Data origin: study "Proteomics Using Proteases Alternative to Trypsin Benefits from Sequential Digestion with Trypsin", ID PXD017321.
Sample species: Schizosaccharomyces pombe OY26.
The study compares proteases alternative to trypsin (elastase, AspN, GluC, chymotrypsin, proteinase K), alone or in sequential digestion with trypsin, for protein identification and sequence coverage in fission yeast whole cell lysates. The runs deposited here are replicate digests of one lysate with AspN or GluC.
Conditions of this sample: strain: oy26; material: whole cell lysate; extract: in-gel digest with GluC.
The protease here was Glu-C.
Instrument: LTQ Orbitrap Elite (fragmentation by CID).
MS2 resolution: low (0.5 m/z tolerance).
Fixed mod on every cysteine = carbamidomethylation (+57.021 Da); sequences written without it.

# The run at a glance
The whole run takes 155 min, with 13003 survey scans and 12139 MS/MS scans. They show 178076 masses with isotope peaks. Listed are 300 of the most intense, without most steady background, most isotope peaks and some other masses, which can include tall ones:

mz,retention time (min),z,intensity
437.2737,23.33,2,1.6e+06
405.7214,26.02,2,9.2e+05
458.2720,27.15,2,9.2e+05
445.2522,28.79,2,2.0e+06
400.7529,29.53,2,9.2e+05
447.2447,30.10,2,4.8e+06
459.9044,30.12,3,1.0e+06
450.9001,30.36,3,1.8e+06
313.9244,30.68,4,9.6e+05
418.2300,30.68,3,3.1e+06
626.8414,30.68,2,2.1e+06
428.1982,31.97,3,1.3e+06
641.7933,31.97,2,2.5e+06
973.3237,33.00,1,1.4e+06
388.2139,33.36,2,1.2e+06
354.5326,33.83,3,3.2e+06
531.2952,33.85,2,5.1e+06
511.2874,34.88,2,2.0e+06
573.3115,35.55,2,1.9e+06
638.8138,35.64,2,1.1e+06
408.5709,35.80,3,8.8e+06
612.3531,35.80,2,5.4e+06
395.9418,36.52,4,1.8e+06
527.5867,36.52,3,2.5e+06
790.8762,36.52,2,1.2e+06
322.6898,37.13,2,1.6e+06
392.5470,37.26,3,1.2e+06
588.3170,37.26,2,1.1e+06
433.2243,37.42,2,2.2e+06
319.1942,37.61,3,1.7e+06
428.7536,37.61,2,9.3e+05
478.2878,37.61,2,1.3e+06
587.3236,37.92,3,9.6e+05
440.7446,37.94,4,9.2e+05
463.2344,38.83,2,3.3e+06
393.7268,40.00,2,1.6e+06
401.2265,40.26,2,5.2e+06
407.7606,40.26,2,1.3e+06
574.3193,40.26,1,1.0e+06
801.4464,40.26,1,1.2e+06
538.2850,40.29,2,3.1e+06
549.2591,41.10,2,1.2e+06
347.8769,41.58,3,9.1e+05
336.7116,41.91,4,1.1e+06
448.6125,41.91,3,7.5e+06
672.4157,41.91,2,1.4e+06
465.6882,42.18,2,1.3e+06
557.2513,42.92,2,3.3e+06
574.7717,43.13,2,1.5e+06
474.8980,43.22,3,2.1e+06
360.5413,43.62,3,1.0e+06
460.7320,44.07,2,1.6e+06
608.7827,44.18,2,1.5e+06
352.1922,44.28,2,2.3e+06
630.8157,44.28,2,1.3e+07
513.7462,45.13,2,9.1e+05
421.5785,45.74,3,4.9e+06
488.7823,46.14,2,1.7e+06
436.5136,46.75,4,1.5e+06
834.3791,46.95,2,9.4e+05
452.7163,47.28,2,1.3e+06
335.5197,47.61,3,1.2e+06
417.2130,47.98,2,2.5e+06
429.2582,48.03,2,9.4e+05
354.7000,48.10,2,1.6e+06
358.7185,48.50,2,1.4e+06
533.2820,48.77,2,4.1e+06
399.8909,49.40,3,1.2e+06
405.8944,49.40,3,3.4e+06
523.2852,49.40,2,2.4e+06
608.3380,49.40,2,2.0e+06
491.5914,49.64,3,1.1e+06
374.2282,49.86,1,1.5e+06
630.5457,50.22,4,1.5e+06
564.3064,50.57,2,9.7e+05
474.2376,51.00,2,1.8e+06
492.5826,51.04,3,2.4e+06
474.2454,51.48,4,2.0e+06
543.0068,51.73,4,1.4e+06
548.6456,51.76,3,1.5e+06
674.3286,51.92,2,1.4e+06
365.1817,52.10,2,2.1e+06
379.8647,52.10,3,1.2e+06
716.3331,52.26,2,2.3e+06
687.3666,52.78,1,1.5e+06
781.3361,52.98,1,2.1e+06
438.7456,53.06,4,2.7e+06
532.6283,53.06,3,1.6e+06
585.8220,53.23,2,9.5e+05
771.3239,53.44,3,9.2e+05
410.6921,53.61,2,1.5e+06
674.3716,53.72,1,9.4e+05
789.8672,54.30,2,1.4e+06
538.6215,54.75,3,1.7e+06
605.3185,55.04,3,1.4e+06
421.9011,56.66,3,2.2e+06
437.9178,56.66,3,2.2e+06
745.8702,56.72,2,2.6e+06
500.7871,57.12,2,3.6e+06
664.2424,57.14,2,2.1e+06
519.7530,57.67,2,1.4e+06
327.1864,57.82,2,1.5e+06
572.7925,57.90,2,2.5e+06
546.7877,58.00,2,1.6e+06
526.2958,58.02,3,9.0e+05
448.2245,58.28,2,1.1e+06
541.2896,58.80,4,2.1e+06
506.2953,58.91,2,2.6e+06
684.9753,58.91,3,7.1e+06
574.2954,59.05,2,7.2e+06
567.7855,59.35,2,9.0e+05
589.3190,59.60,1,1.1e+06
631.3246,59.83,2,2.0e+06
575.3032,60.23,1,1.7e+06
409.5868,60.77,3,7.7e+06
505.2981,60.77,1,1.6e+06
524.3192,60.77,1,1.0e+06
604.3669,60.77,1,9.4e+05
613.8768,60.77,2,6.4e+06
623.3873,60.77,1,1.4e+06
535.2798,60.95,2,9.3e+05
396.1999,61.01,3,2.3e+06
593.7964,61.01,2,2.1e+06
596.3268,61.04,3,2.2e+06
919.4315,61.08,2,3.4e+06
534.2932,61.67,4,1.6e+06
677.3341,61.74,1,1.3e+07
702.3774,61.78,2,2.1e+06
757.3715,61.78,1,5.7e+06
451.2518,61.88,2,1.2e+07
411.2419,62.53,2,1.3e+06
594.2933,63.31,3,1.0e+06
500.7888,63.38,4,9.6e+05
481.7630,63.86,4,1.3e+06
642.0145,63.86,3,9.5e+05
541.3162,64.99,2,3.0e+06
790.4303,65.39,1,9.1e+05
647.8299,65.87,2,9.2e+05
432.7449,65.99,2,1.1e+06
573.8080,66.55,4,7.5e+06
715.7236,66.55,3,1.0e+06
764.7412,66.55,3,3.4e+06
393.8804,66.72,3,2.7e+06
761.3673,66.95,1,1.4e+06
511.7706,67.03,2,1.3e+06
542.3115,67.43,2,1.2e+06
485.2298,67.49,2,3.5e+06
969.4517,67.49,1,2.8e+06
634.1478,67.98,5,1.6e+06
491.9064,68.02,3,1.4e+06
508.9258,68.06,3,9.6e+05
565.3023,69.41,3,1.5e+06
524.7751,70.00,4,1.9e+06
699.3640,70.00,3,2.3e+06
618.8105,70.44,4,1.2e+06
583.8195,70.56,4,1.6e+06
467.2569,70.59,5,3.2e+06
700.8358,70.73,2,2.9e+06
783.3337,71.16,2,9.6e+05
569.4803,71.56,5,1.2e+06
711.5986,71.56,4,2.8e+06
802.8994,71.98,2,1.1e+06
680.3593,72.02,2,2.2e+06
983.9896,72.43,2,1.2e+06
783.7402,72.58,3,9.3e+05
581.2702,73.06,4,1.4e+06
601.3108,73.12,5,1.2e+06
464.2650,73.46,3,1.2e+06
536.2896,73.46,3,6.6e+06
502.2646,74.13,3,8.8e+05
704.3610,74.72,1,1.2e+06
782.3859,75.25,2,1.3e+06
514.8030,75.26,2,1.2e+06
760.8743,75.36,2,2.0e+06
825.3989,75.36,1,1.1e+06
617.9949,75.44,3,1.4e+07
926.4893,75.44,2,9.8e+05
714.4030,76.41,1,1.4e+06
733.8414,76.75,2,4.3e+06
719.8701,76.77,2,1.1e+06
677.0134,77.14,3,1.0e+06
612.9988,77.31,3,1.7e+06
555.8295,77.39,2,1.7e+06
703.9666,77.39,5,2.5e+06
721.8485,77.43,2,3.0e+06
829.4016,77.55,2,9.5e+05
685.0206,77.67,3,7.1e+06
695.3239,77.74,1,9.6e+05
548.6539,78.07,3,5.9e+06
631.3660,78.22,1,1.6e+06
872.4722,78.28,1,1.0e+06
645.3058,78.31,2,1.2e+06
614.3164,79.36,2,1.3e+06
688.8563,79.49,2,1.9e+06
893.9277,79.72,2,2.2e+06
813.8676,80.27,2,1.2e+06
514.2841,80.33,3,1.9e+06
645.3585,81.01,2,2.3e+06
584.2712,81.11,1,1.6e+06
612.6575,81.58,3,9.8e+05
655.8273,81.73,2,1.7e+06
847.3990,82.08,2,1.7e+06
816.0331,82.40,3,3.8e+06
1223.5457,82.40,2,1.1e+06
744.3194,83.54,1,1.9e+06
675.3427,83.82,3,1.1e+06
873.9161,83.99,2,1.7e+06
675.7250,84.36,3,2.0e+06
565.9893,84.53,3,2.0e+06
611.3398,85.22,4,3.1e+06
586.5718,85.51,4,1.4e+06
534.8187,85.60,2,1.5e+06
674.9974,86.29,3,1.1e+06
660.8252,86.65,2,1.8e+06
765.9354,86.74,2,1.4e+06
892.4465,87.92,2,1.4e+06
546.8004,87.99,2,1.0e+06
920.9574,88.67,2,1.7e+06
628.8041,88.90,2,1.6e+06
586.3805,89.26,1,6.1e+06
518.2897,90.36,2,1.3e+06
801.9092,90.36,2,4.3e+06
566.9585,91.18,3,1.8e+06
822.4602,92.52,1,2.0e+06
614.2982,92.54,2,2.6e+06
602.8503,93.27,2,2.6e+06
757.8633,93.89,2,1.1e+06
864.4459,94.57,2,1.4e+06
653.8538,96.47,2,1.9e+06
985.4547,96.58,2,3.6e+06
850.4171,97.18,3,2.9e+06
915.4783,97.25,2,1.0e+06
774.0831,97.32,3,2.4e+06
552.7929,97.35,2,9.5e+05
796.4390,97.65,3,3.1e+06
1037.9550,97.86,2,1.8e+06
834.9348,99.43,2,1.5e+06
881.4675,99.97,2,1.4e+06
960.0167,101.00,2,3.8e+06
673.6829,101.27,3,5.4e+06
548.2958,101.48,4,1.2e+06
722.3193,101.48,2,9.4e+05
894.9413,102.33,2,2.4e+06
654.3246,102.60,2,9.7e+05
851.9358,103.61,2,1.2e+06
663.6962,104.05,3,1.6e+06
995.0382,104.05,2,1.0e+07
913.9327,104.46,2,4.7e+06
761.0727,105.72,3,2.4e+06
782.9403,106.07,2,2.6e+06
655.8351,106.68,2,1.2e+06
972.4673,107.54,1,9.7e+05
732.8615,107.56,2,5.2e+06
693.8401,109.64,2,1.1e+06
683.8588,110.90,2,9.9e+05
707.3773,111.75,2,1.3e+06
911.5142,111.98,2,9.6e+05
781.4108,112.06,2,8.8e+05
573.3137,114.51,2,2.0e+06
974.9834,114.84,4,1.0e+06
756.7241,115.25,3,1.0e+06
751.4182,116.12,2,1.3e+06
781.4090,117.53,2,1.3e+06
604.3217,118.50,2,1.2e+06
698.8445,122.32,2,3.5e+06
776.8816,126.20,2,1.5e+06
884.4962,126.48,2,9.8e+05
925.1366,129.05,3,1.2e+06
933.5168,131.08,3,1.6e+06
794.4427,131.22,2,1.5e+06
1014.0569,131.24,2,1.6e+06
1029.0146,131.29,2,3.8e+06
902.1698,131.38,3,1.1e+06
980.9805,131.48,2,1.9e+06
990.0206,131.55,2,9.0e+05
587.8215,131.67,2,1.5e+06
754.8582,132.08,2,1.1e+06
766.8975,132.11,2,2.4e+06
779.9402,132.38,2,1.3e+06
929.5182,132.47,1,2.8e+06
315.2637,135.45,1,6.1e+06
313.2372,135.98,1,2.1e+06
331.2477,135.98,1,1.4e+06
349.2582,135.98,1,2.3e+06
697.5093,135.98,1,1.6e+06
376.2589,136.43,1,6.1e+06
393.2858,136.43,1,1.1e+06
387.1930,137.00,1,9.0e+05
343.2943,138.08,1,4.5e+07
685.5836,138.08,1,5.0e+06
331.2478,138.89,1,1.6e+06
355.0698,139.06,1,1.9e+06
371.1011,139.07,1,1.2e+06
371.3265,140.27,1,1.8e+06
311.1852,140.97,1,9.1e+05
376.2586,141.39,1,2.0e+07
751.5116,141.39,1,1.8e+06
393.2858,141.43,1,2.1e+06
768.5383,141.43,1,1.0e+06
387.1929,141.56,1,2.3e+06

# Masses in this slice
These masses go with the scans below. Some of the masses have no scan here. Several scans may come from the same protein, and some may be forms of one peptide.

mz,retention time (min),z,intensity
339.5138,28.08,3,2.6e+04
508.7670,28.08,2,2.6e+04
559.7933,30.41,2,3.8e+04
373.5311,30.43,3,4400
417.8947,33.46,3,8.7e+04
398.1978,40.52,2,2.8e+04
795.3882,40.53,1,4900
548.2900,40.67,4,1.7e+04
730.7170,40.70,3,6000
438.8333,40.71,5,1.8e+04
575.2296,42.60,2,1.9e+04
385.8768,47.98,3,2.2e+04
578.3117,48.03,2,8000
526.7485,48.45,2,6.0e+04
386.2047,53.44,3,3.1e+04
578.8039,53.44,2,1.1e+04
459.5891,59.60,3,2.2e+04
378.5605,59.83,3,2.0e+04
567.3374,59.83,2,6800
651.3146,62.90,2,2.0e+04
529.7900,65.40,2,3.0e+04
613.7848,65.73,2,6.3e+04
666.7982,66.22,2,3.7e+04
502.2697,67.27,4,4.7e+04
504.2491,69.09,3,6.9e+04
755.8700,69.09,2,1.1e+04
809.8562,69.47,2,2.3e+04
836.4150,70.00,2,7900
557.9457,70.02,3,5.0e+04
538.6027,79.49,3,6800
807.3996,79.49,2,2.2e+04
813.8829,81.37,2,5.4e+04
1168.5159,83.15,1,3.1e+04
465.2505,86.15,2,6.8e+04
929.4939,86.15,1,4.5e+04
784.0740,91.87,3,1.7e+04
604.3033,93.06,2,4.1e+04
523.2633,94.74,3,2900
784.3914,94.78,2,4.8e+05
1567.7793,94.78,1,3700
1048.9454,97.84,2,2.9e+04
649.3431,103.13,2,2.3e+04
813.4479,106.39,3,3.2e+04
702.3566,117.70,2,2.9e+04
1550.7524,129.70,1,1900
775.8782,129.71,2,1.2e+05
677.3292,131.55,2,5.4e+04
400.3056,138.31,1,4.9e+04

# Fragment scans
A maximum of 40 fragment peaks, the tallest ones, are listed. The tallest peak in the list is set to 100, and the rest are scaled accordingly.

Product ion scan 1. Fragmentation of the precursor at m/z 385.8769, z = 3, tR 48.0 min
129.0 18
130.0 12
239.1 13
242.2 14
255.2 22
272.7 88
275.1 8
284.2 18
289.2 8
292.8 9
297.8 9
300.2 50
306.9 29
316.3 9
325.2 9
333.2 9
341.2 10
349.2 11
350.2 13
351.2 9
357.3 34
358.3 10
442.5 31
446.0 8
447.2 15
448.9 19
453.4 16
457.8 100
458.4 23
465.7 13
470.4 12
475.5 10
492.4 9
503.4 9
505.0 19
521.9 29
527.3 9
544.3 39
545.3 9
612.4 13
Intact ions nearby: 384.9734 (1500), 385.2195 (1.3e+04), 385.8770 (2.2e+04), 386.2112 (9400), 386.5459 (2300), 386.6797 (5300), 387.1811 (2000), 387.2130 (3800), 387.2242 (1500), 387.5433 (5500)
Identified fragments: y8^2 (457.8) | y5^2 (272.7) | y5 (544.3) | y9^2 (521.9) | b5^2 (306.9) | b9^2 (505.0) | y4 (447.2) | b2 (242.2) | b5 (612.4) | y3 (333.2) | y6^2 or y3-NH3 (316.3) | y5 iso1 (545.3)
Candidate sequences:
#1 LKPWSPNGKE (secure, 99%)

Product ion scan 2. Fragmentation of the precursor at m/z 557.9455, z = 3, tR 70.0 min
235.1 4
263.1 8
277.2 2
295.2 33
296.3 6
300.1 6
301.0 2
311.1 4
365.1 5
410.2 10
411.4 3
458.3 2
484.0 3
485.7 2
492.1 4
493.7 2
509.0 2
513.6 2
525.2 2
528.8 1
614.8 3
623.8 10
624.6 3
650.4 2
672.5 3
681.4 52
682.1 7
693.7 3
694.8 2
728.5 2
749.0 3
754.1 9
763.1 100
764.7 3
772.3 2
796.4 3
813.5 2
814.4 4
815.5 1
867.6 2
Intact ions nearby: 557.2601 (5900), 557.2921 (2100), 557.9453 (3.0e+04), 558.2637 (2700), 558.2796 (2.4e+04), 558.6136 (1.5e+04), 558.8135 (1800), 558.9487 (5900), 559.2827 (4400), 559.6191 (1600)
Identified fragments: b12^2 (763.1) | b11^2 (681.4) | b10-H2O^3 (410.2) | b10^2 (623.8) | b12-H2O^2 (754.1) | y2 (311.1) | b8^2 (492.1)
Candidate sequences:
#1 LKERINDLTYDYE (probable, 90%)

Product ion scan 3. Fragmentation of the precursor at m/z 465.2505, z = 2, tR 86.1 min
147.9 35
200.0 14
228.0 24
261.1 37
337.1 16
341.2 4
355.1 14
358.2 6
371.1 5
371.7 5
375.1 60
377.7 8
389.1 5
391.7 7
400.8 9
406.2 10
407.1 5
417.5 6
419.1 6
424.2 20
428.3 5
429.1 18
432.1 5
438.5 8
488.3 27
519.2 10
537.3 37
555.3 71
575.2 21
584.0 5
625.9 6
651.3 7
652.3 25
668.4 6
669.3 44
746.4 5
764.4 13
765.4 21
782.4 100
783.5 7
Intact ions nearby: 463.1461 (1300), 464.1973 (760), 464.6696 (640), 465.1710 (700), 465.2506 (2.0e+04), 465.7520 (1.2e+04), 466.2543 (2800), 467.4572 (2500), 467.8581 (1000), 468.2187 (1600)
Identified fragments: b8 (782.4) | b6 (555.3) | y3 (375.1) | b7 (669.3) | y2 (261.1) | b6-H2O (537.3) | y1 (147.9) | y4 (488.3) | b7-NH3 (652.3) | b8-NH3 (765.4) | y5 (575.2) | b5-H2O (424.2) | b4-H2O (337.1) | b4 (355.1) | b8-H2O (764.4) | b8 iso1 (783.5) | b7-H2O (651.3)
Candidate sequences:
#1 LGPSSINIE (secure, 98%)

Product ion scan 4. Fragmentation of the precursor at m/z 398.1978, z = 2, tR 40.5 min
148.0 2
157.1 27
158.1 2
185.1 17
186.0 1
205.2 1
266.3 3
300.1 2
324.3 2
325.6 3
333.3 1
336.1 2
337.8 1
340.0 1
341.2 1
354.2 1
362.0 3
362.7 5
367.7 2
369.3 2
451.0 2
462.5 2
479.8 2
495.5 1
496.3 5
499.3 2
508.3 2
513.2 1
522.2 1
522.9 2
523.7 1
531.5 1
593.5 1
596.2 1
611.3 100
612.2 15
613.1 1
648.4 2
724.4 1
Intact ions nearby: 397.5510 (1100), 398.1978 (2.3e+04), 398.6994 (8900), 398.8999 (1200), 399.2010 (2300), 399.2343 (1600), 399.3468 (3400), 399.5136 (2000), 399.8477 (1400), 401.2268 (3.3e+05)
Identified fragments: y5 (611.3) | a2 (157.1) | b2 (185.1) | y5 iso1 (612.2) | y6^2 (362.7) | y4 (496.3) | b6 (648.4) | b3 (300.1)
Candidate sequences:
#1 AIDKYGE (secure, 99%)

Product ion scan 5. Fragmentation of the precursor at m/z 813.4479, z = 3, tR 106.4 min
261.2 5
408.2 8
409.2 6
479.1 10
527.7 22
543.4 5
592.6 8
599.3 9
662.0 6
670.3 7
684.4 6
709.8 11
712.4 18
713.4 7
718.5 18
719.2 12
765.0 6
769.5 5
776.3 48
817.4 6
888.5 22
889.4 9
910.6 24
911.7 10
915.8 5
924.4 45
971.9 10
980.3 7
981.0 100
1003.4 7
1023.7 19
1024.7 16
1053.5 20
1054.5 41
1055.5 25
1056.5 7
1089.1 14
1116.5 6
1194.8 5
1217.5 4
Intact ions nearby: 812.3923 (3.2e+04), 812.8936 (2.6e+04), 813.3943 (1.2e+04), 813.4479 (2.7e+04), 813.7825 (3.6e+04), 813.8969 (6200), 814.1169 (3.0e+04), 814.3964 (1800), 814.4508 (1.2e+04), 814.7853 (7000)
Identified fragments: b19^2 (981.0) | b14^2 (776.3) | b18^2 (924.4) | b8 (910.6) | y9 (888.5) | b9 (1023.7) | b13^2 (718.5) | b9 iso1 (1024.7) | b21^2 (1089.1) | b13-H2O^2 or b13-NH3^2 (709.8) | b19-H2O^2 (971.9) | b8 iso1 (911.7) | y4 (479.1) | y9 iso1 (889.4) | y10 (1003.4) | b12^2 (662.0) | b6 (684.4) | y8 (817.4) | y11 (1116.5) | y15^2 (765.0) | a7 (769.5) | b11 (1194.8)
Candidate sequences:
#1 LARVPFLILGNKIDAPGAISEDE (secure, 99%)

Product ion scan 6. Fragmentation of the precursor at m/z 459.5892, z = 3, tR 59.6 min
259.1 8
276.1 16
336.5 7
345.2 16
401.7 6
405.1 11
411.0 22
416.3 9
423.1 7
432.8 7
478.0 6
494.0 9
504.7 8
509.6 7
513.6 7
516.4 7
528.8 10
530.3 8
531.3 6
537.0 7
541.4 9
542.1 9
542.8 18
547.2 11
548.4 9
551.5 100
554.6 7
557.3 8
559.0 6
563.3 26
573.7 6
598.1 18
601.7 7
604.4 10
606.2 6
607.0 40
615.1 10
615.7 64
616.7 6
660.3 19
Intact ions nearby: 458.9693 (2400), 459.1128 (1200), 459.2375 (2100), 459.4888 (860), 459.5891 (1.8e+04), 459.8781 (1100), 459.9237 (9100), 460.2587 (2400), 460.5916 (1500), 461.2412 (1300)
Identified fragments: y9^2 (551.5) | y10^2 or b10^2 (615.7) | y5 (660.3) | b3-H2O (345.2) | b2 (276.1) | y4 (547.2) | b5 (604.4) | b8^2 (494.0) | b2-NH3 (259.1)
Candidate sequences:
#1 FQSKLLIRENE (secure, 99%)

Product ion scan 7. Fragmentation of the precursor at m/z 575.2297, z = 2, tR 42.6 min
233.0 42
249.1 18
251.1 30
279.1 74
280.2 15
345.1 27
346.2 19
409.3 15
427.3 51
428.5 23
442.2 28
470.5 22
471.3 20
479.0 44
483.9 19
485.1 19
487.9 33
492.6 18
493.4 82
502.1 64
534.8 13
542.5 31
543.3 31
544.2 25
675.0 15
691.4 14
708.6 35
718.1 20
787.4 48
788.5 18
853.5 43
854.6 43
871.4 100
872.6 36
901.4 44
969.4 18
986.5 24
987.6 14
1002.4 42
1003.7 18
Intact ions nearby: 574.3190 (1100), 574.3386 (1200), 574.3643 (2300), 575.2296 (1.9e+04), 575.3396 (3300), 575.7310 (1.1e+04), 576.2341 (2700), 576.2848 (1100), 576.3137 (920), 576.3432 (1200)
Identified fragments: y7 (871.4) | b2 (279.1) | b6 (787.4) | b7 (901.4) | b8 (1002.4) | y7 iso1 (872.6) | a2 (251.1) | b3 (442.2) | y3-H2O (345.1) | y8 (986.5) | b6 iso1 (788.5) | y2 (249.1) | y8-NH3 (969.4) | y6-NH3 (691.4) | y8 iso1 (987.6)
Candidate sequences:
#1 YDYKGCNTE (secure, 98%)

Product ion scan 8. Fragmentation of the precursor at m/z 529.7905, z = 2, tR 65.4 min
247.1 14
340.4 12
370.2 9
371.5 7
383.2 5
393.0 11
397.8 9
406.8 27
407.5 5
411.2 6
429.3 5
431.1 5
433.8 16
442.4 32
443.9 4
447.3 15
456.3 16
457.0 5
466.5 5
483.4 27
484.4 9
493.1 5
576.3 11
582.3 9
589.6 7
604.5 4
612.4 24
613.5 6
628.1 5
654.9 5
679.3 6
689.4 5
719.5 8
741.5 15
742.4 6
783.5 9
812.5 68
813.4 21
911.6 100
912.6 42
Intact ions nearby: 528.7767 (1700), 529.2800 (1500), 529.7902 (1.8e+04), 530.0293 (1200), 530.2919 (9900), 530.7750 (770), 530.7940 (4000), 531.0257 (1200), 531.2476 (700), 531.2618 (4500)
Identified fragments: b8 (911.6) | b7 (812.5) | b8 iso1 (912.6) | b4 (483.4) | b7^2 (406.8) | b5 (612.4) | b7 iso1 (813.4) | b8^2 (456.3) | b6 (741.5) | y4 (447.3) | y2 (247.1) | y5 (576.3) | b3 (370.2) | b4 iso1 (484.4) | b5 iso1 (613.5) | b6 iso1 (742.4) | y6 (689.4) | y4-H2O (429.3)
Candidate sequences:
#1 KQLLEEAVE (secure, 99%)

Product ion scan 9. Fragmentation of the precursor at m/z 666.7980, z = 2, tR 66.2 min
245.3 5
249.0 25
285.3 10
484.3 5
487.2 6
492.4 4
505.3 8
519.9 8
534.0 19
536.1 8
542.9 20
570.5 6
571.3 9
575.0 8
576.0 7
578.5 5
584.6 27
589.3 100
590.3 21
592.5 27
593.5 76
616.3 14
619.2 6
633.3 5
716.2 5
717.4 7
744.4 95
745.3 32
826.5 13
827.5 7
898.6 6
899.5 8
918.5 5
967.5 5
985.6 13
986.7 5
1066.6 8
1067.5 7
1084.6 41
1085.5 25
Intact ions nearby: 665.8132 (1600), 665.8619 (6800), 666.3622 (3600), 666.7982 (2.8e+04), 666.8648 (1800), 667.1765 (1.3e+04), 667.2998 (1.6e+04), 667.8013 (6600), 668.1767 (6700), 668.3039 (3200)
Identified fragments: y6 (589.3) | b6 (744.4) | b11^2 (593.5) | b10 (1084.6) | b6 iso1 (745.3) | y2 (249.0) | b10 iso1 (1085.5) | y6 iso1 (590.3) | b10^2 (542.9) | b5 (616.3) | b9 (985.6) | y6-H2O (571.3) | b10-H2O (1066.6) | y7 (717.4) | b4 (487.2) | b8 (898.6) | b9-H2O (967.5) | b9 iso1 (986.7) | y5 (492.4)
Candidate sequences:
#1 AMHFEQPGSVTE (secure, 99%)

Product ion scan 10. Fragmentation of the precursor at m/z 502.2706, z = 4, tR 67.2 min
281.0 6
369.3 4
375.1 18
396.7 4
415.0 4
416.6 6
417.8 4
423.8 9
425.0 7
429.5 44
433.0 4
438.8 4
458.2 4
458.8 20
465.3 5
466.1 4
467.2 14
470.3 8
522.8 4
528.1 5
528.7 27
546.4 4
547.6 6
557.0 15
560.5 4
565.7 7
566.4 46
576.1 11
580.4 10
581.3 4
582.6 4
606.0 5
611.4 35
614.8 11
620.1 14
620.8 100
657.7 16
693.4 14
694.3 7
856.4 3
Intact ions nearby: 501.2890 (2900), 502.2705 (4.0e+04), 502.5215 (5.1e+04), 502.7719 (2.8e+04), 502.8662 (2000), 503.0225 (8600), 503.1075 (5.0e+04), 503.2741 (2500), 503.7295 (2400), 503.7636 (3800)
Identified fragments: b16^3 or y15-H2O^3 (620.8) | b15^3 (566.4) | b12^2 (657.7) | y5 (693.4) | b11^2 (576.1) | y4 (580.4) | b5 (470.3) | y5 iso1 (694.3) | b10^2 (547.6) | y4 iso1 (581.3)
Candidate sequences:
#1 AGRGKSFKNFGYLRLYE (secure, 99%)

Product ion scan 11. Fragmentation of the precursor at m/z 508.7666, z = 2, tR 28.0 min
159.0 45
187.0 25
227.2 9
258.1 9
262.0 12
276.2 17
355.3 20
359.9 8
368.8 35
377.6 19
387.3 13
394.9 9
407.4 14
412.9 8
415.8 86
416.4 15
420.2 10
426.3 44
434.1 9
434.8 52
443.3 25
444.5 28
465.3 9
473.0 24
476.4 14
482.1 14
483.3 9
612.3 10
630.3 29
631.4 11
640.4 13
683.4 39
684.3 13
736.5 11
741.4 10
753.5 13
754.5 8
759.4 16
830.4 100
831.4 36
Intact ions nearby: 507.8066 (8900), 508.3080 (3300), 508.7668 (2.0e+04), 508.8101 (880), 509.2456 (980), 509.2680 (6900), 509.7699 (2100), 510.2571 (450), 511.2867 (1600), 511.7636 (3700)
Identified fragments: y7 (830.4) | y7^2 (415.8) | a2 (159.0) | y7 iso1 (831.4) | y5 (630.3) | b2 (187.0) | y2 (276.2) | y6 (759.4) | b4 (387.3) | y5 iso1 (631.4) | b6 (612.3) | b7 (741.4) | y8^2 (465.3) | b3 (258.1)
Candidate sequences:
#1 SVAEKPEKE (secure, 99%)

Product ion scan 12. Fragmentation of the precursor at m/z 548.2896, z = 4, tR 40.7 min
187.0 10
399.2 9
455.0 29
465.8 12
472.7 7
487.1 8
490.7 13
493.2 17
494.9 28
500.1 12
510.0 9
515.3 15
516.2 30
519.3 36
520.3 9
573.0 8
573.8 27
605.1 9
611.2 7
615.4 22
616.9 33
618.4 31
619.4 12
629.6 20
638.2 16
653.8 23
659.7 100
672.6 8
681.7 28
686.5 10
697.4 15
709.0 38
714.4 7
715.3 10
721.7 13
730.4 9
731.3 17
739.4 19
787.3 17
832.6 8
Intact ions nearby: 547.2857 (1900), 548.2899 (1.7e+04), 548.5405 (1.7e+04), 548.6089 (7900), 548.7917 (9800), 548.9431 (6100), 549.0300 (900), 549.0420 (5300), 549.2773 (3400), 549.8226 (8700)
Identified fragments: y18^3 (659.7) | y4 (519.3) | y17^3 (616.9) | y5 (618.4) | y12^2 or b19^3 (681.7) | y10^2 (573.8) | y13^2 (739.4) | y6 (731.3) | b15^2 or y14-H2O^2 (787.3) | y13^3 (493.2) | y11^2 (638.2) | b7-NH3 or y19^3 (697.4) | y5 iso1 (619.4) | a2 (187.0) | y4 iso1 (520.3) | y12-H2O^2 (672.6) | y7 (832.6) | b7 (714.4)
Candidate sequences:
#1 TLKANADDSEGKQTLVSKRE (secure, 99%)

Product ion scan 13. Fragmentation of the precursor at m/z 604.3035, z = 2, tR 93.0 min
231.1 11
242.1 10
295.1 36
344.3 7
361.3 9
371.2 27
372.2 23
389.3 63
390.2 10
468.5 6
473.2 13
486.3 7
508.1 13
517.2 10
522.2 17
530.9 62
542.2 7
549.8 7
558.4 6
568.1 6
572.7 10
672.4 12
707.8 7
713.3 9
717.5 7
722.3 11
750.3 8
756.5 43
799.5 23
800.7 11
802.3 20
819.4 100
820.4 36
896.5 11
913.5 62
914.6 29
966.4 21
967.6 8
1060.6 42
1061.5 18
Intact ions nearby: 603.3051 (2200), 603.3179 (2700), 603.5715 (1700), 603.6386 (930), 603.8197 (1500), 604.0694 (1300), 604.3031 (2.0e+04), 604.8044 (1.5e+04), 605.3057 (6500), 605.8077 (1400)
Identified fragments: y7 (819.4) | b3 (389.3) | b8 (913.5) | b9^2 (530.9) | b9 (1060.6) | y7 iso1 (820.4) | y2 (295.1) | b8 iso1 (914.6) | b3-H2O (371.2) | b7 (799.5) | y8 (966.4) | y7-NH3 (802.3) | b8-NH3 (896.5) | y6 (722.3) | b2 (242.1) | b3 iso1 (390.2) | a3 (361.3) | y8 iso1 (967.6) | b4 (486.3)
Candidate sequences:
#1 KLFPDPTNFE (secure, 98%)

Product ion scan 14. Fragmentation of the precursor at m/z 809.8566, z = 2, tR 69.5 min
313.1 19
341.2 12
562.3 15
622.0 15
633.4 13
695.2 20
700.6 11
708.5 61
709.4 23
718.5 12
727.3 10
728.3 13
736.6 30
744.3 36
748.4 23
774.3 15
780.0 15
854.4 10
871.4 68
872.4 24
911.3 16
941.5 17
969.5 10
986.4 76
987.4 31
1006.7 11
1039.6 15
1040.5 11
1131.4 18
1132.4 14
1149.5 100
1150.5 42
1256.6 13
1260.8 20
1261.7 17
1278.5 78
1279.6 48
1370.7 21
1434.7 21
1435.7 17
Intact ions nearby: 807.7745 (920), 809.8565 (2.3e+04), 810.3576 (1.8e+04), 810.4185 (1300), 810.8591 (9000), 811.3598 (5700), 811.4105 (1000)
Against scan 7, the neutral mass is about 469.25 Da heavier. The peaks in common include scan 7's y7 and y8. Moved by the same mass: that scan's b2 to 748.4 (b7 here), b3 to 911.3 (b8 here), b6 to 1256.6 (b11 here), b7 to 1370.7 (b12 here).
Identified fragments: y9 (1149.5) | y10 (1278.5) | y8 (986.4) | y7 (871.4) | y10 iso1 (1279.6) | y9 iso1 (1150.5) | y8 iso1 (987.4) | b13^2 (736.6) | y7 iso1 (872.4) | b7 (748.4) | b12 (1370.7) | y12 (1434.7) | y9-H2O (1131.4) | y12 iso1 (1435.7) | b8 (911.3) | b9 (1039.6) | y13^2 (774.3) | y5-H2O (562.3) | b11 (1256.6) | b6 (633.4) | b4 (341.2) | b9 iso1 (1040.5) | y8-NH3 (969.5) | y7-NH3 (854.4)
Candidate sequences:
#1 ALGVEYDYKGCNTE (secure, 99%)

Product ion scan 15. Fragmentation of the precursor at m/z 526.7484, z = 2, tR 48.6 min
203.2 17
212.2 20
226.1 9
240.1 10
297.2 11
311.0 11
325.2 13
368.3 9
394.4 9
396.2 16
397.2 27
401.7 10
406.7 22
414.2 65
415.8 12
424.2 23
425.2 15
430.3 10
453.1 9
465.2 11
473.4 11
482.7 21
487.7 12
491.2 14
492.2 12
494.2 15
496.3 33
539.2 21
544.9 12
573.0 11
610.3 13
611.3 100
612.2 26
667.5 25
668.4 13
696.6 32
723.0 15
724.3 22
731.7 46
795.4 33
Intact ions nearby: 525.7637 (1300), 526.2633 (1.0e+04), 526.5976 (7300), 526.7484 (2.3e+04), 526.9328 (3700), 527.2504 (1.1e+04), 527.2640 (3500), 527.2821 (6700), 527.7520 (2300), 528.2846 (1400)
Identified fragments: y5 (611.3) | y4 (496.3) | y7 (795.4) | y5 iso1 (612.2) | b4-H2O (424.2) | y6 (724.3) | b5-H2O (539.2) | b3-H2O (311.0) | b2-H2O (240.1) | y3 (368.3)
Candidate sequences:
#1 QEAIDKYGE (secure, 99%)

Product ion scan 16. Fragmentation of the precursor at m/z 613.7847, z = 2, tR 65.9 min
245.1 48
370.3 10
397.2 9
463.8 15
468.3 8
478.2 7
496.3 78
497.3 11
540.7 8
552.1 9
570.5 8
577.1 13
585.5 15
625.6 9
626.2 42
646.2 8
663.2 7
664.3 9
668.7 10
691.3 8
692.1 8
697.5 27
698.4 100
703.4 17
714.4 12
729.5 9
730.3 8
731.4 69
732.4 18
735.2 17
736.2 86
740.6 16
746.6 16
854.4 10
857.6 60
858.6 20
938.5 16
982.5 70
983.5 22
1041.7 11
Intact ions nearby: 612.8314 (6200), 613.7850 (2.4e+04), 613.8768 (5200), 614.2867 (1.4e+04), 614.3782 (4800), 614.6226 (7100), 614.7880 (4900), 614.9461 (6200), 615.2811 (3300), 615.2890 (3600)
Identified fragments: b5 (496.3) | b9 (982.5) | y6 (731.4) | y2 (245.1) | b9 iso1 (983.5) | y6 iso1 (732.4) | b7 (740.6) | y6-NH3 (714.4) | b5 iso1 (497.3) | b8 (854.4) | b4 (397.2) | a5 (468.3) | b5-H2O (478.2)
Candidate sequences:
#1 AGHMVPFNQPE (secure, 99%)

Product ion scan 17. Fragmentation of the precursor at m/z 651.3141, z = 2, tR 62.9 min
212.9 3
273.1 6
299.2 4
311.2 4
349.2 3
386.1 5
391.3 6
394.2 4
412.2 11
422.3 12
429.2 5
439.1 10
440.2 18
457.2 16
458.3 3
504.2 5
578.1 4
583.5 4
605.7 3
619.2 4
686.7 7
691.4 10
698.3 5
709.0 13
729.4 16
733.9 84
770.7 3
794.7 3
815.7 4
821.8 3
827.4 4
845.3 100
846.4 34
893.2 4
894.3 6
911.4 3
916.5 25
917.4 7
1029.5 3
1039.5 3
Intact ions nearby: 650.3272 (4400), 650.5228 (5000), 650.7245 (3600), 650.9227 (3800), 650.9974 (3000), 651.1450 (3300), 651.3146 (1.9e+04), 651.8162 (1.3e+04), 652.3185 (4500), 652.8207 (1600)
Identified fragments: y7 (845.3) | y7 iso1 (846.4) | y8 (916.5) | b5-NH3 (440.2) | b5 (457.2) | b5-H2O (439.1) | y8 iso1 (917.4) | b3 (273.1) | b9-NH3 (894.3) | b4 (386.1) | a5 (429.2) | y4 (504.2) | y5 (619.2) | y7-H2O (827.4) | b5 iso1 (458.3) | b9 (911.4) | y9 (1029.5) | b10 (1039.5)
Candidate sequences:
#1 TGNLAPEDLKDE (secure, 99%)

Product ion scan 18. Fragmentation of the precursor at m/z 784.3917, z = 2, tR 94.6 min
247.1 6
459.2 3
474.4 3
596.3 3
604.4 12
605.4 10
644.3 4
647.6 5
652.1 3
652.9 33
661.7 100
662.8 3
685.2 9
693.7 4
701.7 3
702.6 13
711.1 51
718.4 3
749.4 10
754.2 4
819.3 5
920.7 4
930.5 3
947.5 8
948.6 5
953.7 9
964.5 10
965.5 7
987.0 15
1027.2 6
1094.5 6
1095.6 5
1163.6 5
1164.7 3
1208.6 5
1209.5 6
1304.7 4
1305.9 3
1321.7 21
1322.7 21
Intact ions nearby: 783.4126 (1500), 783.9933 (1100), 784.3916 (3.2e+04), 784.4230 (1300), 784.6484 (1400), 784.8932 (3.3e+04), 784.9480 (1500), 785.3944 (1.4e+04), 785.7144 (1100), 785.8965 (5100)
Identified fragments: b11 (1321.7) | b11 iso1 (1322.7) | b5 (604.4) | y8 (964.5) | y6 (749.4) | y8 iso1 (965.5) | y2 (247.1) | b9 (1094.5) | b10 (1208.6) | b7 (819.3) | y10 (1163.6) | b9 iso1 (1095.6) | b11-NH3 (1304.7) | y10 iso1 (1164.7) | y4 (474.4) | b4-NH3 (459.2) | b11-NH3 iso1 (1305.9) | b8-NH3 (930.5)
Candidate sequences:
#1 QIYAQSQQFNIVE (secure, 99%)

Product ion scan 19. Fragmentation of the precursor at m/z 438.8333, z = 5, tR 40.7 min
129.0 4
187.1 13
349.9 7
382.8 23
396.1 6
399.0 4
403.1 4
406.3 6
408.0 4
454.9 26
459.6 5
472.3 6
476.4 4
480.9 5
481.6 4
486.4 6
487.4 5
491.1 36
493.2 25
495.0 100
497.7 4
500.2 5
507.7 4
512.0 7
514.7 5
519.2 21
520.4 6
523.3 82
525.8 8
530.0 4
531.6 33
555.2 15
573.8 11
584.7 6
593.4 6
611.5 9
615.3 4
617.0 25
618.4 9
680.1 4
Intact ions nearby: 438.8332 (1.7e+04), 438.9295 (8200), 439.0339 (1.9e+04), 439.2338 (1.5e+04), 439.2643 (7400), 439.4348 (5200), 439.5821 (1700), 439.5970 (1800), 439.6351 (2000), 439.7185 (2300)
The same neutral mass as scan 12, in a different charge state and at about the same time. The peaks in common include scan 12's y4, y5, y10^2, y13^3 and y17^3.
Identified fragments: b10^2 (523.3) | y14^3 (531.6) | y12^3 (454.9) | y13^3 (493.2) | y17^3 (617.0) | y10^3 (382.8) | y4 (519.2) | y15^3 (555.2) | a2 (187.1) | y10^2 (573.8) | y5 (618.4) | y4 iso1 (520.4)
Candidate sequences:
#1 TLKANADDSEGKQTLVSKRE (secure, 99%)

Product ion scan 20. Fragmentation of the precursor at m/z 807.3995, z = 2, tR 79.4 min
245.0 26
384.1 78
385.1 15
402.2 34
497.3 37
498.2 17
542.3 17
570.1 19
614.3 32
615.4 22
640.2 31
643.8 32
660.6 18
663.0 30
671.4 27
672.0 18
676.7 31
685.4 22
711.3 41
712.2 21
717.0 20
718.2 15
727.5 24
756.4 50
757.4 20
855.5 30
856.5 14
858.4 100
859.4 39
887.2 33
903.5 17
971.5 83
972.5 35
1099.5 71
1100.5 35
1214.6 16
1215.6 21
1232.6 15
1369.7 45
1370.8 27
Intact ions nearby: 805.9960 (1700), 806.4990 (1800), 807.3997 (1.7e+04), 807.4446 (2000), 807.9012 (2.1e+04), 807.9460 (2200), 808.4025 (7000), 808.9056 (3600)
Identified fragments: y8 (858.4) | y9 (971.5) | b4-H2O (384.1) | y10 (1099.5) | b7 (756.4) | b13 (1369.7) | y7 (711.3) | y8 iso1 (859.4) | b5-H2O (497.3) | y9 iso1 (972.5) | y10 iso1 (1100.5) | b4 (402.2) | y6 (640.2) | b13 iso1 (1370.8) | y2 (245.0) | b13^2 (685.4) | y7 iso1 (712.2) | b12-NH3 (1215.6) | b7 iso1 (757.4) | b8 (903.5) | b12-H2O (1214.6) | b12 (1232.6)
Candidate sequences:
#1 [Acetyl]-ASNSIKIFAGNSHPE (secure, 99%)

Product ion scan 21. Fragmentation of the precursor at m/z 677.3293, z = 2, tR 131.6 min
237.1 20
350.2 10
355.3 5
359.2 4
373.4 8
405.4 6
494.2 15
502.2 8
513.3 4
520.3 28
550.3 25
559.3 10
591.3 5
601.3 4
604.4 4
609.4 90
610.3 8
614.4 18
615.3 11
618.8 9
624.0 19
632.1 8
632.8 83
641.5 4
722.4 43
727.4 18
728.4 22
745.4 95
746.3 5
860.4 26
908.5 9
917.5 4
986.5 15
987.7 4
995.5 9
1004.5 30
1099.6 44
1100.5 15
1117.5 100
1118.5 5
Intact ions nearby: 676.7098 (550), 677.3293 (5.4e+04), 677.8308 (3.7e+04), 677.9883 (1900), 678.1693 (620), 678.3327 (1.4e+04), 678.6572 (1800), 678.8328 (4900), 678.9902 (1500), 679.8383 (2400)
Identified fragments: b10 (1117.5) | b6 (745.4) | y6 (609.4) | b10-H2O (1099.6) | y7 (722.4) | b9 (1004.5) | b7 (860.4) | b6-NH3 (728.4) | y2 (237.1) | b6-H2O (727.4) | b5-H2O (614.4) | y5 (494.2) | b9-H2O (986.5) | y3 (350.2) | y8 (908.5) | y9 (995.5) | y6 iso1 (610.3) | y6-H2O (591.3) | b10 iso1 (1118.5) | b6 iso1 (746.3) | b3 (359.2) | b8 (917.5) | a5 (604.4) | b9-H2O iso1 (987.7)
Candidate sequences:
#1 MLNSWIDGSLFA (secure, 99%)

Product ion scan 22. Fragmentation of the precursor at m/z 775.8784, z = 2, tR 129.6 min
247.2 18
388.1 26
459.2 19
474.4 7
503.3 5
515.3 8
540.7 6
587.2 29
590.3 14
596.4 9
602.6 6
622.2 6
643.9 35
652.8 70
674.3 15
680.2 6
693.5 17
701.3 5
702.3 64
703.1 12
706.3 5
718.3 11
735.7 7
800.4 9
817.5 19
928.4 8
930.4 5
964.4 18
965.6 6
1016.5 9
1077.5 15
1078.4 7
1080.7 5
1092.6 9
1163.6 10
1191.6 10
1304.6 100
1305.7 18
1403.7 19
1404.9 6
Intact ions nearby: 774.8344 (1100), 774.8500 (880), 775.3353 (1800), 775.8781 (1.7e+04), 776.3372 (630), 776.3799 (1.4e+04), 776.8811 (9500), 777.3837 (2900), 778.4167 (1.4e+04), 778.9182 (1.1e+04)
Relative to scan 18, this peptide measures about 17.03 Da lighter. The peaks in common include that scan's y2, y4, y8 and y10. Moved by the same mass: that scan's b5 to 587.2, b9 to 1077.5, b10 to 1191.6, b11 to 1304.6.
Identified fragments: b11 (1304.6) | b5 (587.2) | b3 (388.1) | b4 (459.2) | b12 (1403.7) | b11 iso1 (1305.7) | y8 (964.4) | y2 (247.2) | b6 (674.3) | b9 (1077.5) | b10 (1191.6) | y10 (1163.6) | y9 (1092.6) | y4 (474.4) | b9 iso1 (1078.4) | y8 iso1 (965.6) | b8 (930.4)
Candidate sequences:
#1 [Gln->pyro-Glu]-QIYAQSQQFNIVE (secure, 99%)

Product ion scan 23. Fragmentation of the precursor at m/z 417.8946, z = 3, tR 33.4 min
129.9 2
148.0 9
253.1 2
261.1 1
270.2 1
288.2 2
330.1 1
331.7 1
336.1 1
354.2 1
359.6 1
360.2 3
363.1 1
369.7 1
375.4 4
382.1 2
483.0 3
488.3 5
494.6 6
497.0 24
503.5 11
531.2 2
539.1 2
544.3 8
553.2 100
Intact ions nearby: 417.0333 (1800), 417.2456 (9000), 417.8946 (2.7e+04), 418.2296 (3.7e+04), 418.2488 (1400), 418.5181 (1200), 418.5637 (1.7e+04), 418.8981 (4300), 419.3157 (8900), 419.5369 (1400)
Identified fragments: nothing assigned
Candidate sequences: unknown

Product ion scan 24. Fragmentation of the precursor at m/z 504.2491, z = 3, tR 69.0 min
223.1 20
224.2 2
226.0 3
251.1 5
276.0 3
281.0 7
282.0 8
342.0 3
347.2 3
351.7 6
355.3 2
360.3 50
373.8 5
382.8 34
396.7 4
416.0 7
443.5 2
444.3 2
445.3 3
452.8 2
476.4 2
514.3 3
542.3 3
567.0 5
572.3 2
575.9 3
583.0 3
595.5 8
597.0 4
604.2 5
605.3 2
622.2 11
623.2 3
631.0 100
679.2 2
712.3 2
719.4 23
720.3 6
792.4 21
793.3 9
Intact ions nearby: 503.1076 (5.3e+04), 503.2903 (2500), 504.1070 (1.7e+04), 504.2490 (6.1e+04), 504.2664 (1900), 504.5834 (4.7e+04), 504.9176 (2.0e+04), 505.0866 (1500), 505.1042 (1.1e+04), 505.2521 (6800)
Identified fragments: y11^2 (631.0) | y6^2 (360.3) | y6 (719.4) | b7 (792.4) | a2 (223.1) | y5 (622.2) | b7 iso1 (793.3) | y10^2 (595.5) | y6 iso1 (720.3) | b2 (251.1) | y9^2 (567.0) | y5-H2O (604.2) | b7^2 (396.7) | y5 iso1 (623.2) | y3 (347.2) | y2 (276.0) | b8^2 (445.3) | b6 (679.2)
Candidate sequences:
#1 SYAGHYIPQFAKE (secure, 99%)

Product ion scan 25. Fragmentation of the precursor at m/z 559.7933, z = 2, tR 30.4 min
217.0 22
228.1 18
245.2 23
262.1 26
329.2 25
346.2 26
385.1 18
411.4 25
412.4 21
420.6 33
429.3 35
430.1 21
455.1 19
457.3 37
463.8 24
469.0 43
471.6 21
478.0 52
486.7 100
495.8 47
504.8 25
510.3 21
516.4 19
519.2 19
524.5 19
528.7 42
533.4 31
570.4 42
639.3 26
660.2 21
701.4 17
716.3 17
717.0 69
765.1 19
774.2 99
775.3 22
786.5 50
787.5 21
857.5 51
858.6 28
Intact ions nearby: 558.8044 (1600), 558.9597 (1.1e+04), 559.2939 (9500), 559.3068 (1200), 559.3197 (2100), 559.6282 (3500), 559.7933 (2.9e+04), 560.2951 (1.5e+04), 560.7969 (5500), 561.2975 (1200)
Identified fragments: b8 (857.5) | b7 (786.5) | b5 (570.4) | b4 (457.3) | a4 or b8^2 (429.3) | b8 iso1 (858.6) | y2 (262.1) | b3 (329.2) | b7 iso1 (787.5) | b2 (228.1)
Candidate sequences:
#1 RATKLSEANE (secure, 99%)

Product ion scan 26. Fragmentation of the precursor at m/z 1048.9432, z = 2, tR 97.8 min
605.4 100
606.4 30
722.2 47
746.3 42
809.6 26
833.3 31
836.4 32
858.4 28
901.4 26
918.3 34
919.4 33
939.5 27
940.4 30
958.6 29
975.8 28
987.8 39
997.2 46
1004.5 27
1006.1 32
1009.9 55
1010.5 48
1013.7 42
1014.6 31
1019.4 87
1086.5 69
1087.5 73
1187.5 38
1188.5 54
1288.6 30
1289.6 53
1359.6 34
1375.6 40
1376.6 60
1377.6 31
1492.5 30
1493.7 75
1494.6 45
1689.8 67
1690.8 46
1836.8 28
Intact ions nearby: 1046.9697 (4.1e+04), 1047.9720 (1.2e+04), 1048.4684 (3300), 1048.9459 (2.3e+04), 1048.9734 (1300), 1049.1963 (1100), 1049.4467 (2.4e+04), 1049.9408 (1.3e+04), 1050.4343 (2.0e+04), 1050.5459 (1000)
Identified fragments: nothing assigned
Candidate sequences: unknown

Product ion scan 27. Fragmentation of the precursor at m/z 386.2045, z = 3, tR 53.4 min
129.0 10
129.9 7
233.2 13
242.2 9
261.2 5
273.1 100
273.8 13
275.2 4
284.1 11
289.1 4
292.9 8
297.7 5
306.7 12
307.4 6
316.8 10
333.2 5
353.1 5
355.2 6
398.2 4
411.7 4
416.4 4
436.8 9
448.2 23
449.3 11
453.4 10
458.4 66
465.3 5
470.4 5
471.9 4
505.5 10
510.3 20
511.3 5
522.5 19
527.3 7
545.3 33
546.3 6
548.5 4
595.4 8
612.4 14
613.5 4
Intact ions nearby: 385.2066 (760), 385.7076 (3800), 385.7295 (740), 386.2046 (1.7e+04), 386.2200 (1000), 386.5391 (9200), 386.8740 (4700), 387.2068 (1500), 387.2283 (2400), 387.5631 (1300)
Relative to scan 1, the neutral mass is about 0.98 Da heavier. The peaks in common include that scan's b2, b5, b5^2, b9^2, y3 and y5^2.
Identified fragments: y5^2 (273.1) | y8^2 (458.4) | y5 (545.3) | y4 (448.2) | y9^2 (522.5) | b5 (612.4) | b5^2 (306.7) | b9^2 (505.5) | y6^2 (316.8) | b2 (242.2) | y5-H2O (527.3) | y5 iso1 (546.3) | b6^2 (355.2) | y3 (333.2) | b5 iso1 (613.5)
Candidate sequences:
#1 LKPWSPN[Deamidated]GKE (secure, 98%)

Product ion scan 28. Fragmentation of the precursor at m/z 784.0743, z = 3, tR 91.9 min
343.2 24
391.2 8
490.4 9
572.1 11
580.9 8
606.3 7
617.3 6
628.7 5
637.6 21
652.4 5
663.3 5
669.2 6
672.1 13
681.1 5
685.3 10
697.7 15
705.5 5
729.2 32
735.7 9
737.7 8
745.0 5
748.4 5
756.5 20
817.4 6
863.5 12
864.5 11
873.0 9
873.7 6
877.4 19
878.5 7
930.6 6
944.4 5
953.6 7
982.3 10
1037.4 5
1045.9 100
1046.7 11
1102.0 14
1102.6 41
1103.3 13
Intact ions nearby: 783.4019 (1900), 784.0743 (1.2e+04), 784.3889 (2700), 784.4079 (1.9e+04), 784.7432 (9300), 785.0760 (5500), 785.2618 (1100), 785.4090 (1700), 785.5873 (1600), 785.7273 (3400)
Identified fragments: b19^2 (1045.9) | b11^2 (637.6) | y8 (877.4) | b19^3 (697.7) | b20^2 (1102.0) | b12-H2O^2 (672.1) | b7 (863.5) | b10-H2O^2 (572.1) | b16^2 (873.0) | b10^2 (580.9) | b13^2 (737.7) | y5 (606.3) | y8 iso1 (878.5) | b12^2 (681.1) | y6 (705.5)
Candidate sequences:
#1 TYQRTNVPTVLSLGDVCGKLE (probable, 90%)

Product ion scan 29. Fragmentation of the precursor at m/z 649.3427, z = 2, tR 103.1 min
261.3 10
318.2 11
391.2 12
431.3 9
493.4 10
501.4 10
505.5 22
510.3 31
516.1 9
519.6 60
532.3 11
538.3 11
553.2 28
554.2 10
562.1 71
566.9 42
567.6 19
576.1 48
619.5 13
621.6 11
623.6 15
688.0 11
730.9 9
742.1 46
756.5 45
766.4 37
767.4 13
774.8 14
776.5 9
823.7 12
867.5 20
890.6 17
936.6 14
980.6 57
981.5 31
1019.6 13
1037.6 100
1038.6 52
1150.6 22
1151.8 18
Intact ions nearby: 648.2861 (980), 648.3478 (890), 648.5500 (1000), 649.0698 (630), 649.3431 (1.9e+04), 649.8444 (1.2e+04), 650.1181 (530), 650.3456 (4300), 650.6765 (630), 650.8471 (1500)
Identified fragments: b9 (1037.6) | b8 (980.6) | b9 iso1 (1038.6) | y10^2 or b10^2 (576.1) | y10-H2O^2 or b10-H2O^2 (566.9) | b6 (766.4) | b8 iso1 (981.5) | y10 or b10 (1150.6) | b7 (867.5) | b9-H2O (1019.6) | b6 iso1 (767.4) | b3 (391.2) | b4 (538.3) | y3 (318.2) | y5 (532.3) | y2 (261.3) | y4 (431.3)
Candidate sequences:
#1 FSRFLDTLGIE (secure, 98%)

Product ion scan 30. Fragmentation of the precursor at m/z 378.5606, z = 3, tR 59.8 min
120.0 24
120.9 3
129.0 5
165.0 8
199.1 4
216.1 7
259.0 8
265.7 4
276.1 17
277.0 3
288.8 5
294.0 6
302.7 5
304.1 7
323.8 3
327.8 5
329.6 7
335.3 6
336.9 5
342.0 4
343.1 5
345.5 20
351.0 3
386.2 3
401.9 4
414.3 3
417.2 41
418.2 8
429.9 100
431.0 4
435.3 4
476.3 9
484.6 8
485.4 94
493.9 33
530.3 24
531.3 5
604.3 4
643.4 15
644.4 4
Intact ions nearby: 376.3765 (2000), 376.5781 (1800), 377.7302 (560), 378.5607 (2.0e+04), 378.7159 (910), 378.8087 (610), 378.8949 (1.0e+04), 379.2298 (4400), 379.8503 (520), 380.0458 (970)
Against scan 6, this peptide measures about 243.09 Da lighter. The peaks in common include that scan's b2 and b5. Shifted by that mass, divided by the ion's charge: scan 6's y4 to 304.1 (y2 here), y5 to 417.2 (y3 here), y9^2 to 429.9 (y7^2 here).
Identified fragments: y7^2 (429.9) | y3 (417.2) | y8^2 or b8^2 (493.9) | immonium F (120.0) | y4 (530.3) | b2 (276.1) | y5 (643.4) | b2-NH3 (259.0) | y3 iso1 (418.2) | y2 (304.1) | y4 iso1 (531.3) | b5^2 (302.7) | y5 iso1 (644.4) | y4^2 (265.7) | b5 (604.3)
Candidate sequences:
#1 FQSKLLIRE (secure, 99%)

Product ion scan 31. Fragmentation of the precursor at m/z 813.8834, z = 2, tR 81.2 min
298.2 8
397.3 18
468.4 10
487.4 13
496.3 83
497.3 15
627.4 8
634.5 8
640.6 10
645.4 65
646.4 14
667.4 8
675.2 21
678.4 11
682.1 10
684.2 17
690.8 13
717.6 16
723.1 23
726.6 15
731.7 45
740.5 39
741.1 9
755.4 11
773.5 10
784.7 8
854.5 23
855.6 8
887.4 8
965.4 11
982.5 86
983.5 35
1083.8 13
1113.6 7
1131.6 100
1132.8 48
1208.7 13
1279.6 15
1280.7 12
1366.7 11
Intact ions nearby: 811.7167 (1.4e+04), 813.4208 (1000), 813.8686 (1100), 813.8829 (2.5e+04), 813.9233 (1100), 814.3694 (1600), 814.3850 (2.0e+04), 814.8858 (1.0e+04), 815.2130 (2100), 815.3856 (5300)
Compared with scan 16, the neutral mass is about 400.20 Da heavier. Recurring here: scan 16's b4, b5, b7, b8 and b9. Shifted by that mass: scan 16's y2 to 645.4 (y6 here), y6 to 1131.6 (y10 here).
Identified fragments: y10 (1131.6) | b9 (982.5) | b5 (496.3) | y6 (645.4) | y10 iso1 (1132.8) | b7 (740.5) | b9 iso1 (983.5) | b8 (854.5) | b4 (397.3) | b13^2 (684.2) | b12 (1279.6) | b5 iso1 (497.3) | y6 iso1 (646.4) | b11 (1208.7) | b12 iso1 (1280.7) | b13 (1366.7) | y7-H2O (755.4) | y7 (773.5) | b12^2 (640.6) | y8 (887.4) | b8 iso1 (855.6) | y6-H2O (627.4) | y10-H2O (1113.6)
Candidate sequences:
#1 AGHMVPFNQPEASLE (secure, 99%)

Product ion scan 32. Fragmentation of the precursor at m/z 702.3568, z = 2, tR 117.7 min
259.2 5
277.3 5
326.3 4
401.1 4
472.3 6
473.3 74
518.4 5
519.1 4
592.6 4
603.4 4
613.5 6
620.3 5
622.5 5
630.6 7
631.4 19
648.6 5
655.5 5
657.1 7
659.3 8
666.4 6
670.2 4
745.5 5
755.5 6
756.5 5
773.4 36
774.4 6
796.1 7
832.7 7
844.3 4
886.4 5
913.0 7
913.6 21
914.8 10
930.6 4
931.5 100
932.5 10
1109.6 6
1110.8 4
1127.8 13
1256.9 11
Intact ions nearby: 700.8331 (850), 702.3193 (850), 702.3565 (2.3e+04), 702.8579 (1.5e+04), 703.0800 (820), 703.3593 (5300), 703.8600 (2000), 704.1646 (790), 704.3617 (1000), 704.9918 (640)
Identified fragments: b9 (931.5) | y4 (473.3) | y7 (773.4) | b9-H2O (913.6) | b6 (631.4) | b11 (1127.8) | b9-H2O iso1 (914.8) | b9 iso1 (932.5) | y6 (659.3) | b6-H2O (613.5) | y7-H2O (755.5) | b11-H2O (1109.6) | y7 iso1 (774.4) | y2-H2O (259.2) | y8 (886.4) | b7 (745.5) | y2 (277.3) | b5 (518.4) | a6 (603.4)
Candidate sequences:
#1 AFADLINSVPVEE (secure, 99%)

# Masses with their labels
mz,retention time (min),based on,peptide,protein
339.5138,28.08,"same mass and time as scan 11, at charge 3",SVAEKPEKE,SPBC713.09
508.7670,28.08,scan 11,SVAEKPEKE,SPBC713.09
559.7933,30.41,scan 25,RATKLSEANE,SPBC713.09
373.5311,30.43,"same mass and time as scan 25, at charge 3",RATKLSEANE,SPBC713.09
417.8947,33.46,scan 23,unknown,-
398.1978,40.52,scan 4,AIDKYGE,pgr1
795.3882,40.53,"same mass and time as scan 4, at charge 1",AIDKYGE,pgr1
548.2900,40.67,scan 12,TLKANADDSEGKQTLVSKRE,SPBC713.09
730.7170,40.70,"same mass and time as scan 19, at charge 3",TLKANADDSEGKQTLVSKRE,SPBC713.09
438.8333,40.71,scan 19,TLKANADDSEGKQTLVSKRE,SPBC713.09
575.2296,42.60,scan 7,YDYKGCNTE,cpy1
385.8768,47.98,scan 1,LKPWSPNGKE,cpy1
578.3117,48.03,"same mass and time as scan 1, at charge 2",LKPWSPNGKE,cpy1
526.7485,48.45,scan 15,QEAIDKYGE,pgr1
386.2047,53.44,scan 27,LKPWSPN[Deamidated]GKE,cpy1
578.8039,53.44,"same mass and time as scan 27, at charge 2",LKPWSPN[Deamidated]GKE,cpy1
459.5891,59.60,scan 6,FQSKLLIRENE,SPBC713.09
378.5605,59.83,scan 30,FQSKLLIRE,SPBC713.09
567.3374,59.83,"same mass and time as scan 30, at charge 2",FQSKLLIRE,SPBC713.09
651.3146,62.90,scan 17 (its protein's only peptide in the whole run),TGNLAPEDLKDE,gyp51 (rests on one peptide)
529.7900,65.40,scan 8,KQLLEEAVE,SPBC713.09
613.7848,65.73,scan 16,AGHMVPFNQPE,cpy1
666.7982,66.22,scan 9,AMHFEQPGSVTE,SPBC713.09
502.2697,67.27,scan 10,AGRGKSFKNFGYLRLYE,cpy1
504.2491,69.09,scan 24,SYAGHYIPQFAKE,cpy1
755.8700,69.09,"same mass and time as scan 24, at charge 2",SYAGHYIPQFAKE,cpy1
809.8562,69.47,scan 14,ALGVEYDYKGCNTE,cpy1
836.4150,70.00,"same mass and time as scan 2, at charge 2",LKERINDLTYDYE,SPBC713.09
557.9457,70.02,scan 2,LKERINDLTYDYE,SPBC713.09
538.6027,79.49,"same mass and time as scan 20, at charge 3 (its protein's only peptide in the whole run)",[Acetyl]-ASNSIKIFAGNSHPE,SPCC1620.06c (rests on one peptide)
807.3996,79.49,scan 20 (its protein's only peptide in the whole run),[Acetyl]-ASNSIKIFAGNSHPE,SPCC1620.06c (rests on one peptide)
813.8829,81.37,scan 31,AGHMVPFNQPEASLE,cpy1
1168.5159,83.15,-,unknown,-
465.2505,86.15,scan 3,LGPSSINIE,cpy1
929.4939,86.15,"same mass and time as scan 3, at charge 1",LGPSSINIE,cpy1
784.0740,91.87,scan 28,TYQRTNVPTVLSLGDVCGKLE,pgr1
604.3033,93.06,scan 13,KLFPDPTNFE,SPBC713.09
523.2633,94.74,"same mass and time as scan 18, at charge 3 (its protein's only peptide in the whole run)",QIYAQSQQFNIVE,SPCC553.10 (rests on one peptide)
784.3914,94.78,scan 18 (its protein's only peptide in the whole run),QIYAQSQQFNIVE,SPCC553.10 (rests on one peptide)
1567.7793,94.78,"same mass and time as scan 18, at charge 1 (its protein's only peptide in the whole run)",QIYAQSQQFNIVE,SPCC553.10 (rests on one peptide)
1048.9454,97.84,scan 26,unknown,-
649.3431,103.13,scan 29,FSRFLDTLGIE,cpy1
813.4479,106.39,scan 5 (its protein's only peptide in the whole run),LARVPFLILGNKIDAPGAISEDE,sar1 (rests on one peptide)
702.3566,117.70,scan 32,AFADLINSVPVEE,cpy1
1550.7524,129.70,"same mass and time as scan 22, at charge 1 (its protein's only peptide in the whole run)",[Gln->pyro-Glu]-QIYAQSQQFNIVE,SPCC553.10 (rests on one peptide)
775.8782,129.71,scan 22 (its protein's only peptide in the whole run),[Gln->pyro-Glu]-QIYAQSQQFNIVE,SPCC553.10 (rests on one peptide)
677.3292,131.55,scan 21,MLNSWIDGSLFA,cpy1
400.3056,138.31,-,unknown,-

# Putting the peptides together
- Scans 1, 3, 7, 10, 14, 16, 21, 24, 27, 29, 31 and 32: 11 peptides of Carboxypeptidase Y (cpy1, O13849). These scans cover residues 445-457, 462-472, 637-645, 715-727, 870-883 and 949-1002 of its 1002 residues.
- Scans 2, 6, 8, 9, 11, 12, 13, 19, 25 and 30: 9 peptides of Uncharacterized protein C713.09 (SPBC713.09, Q9C1W6). These scans cover residues 102-110, 170-202, 208-218, 257-266, 321-329 and 350-371 of its 395 residues.
- Scans 4, 15 and 28: 3 peptides of Glutathione reductase (pgr1, P78965). These scans cover residues 301-321 and 369-377 of its 464 residues.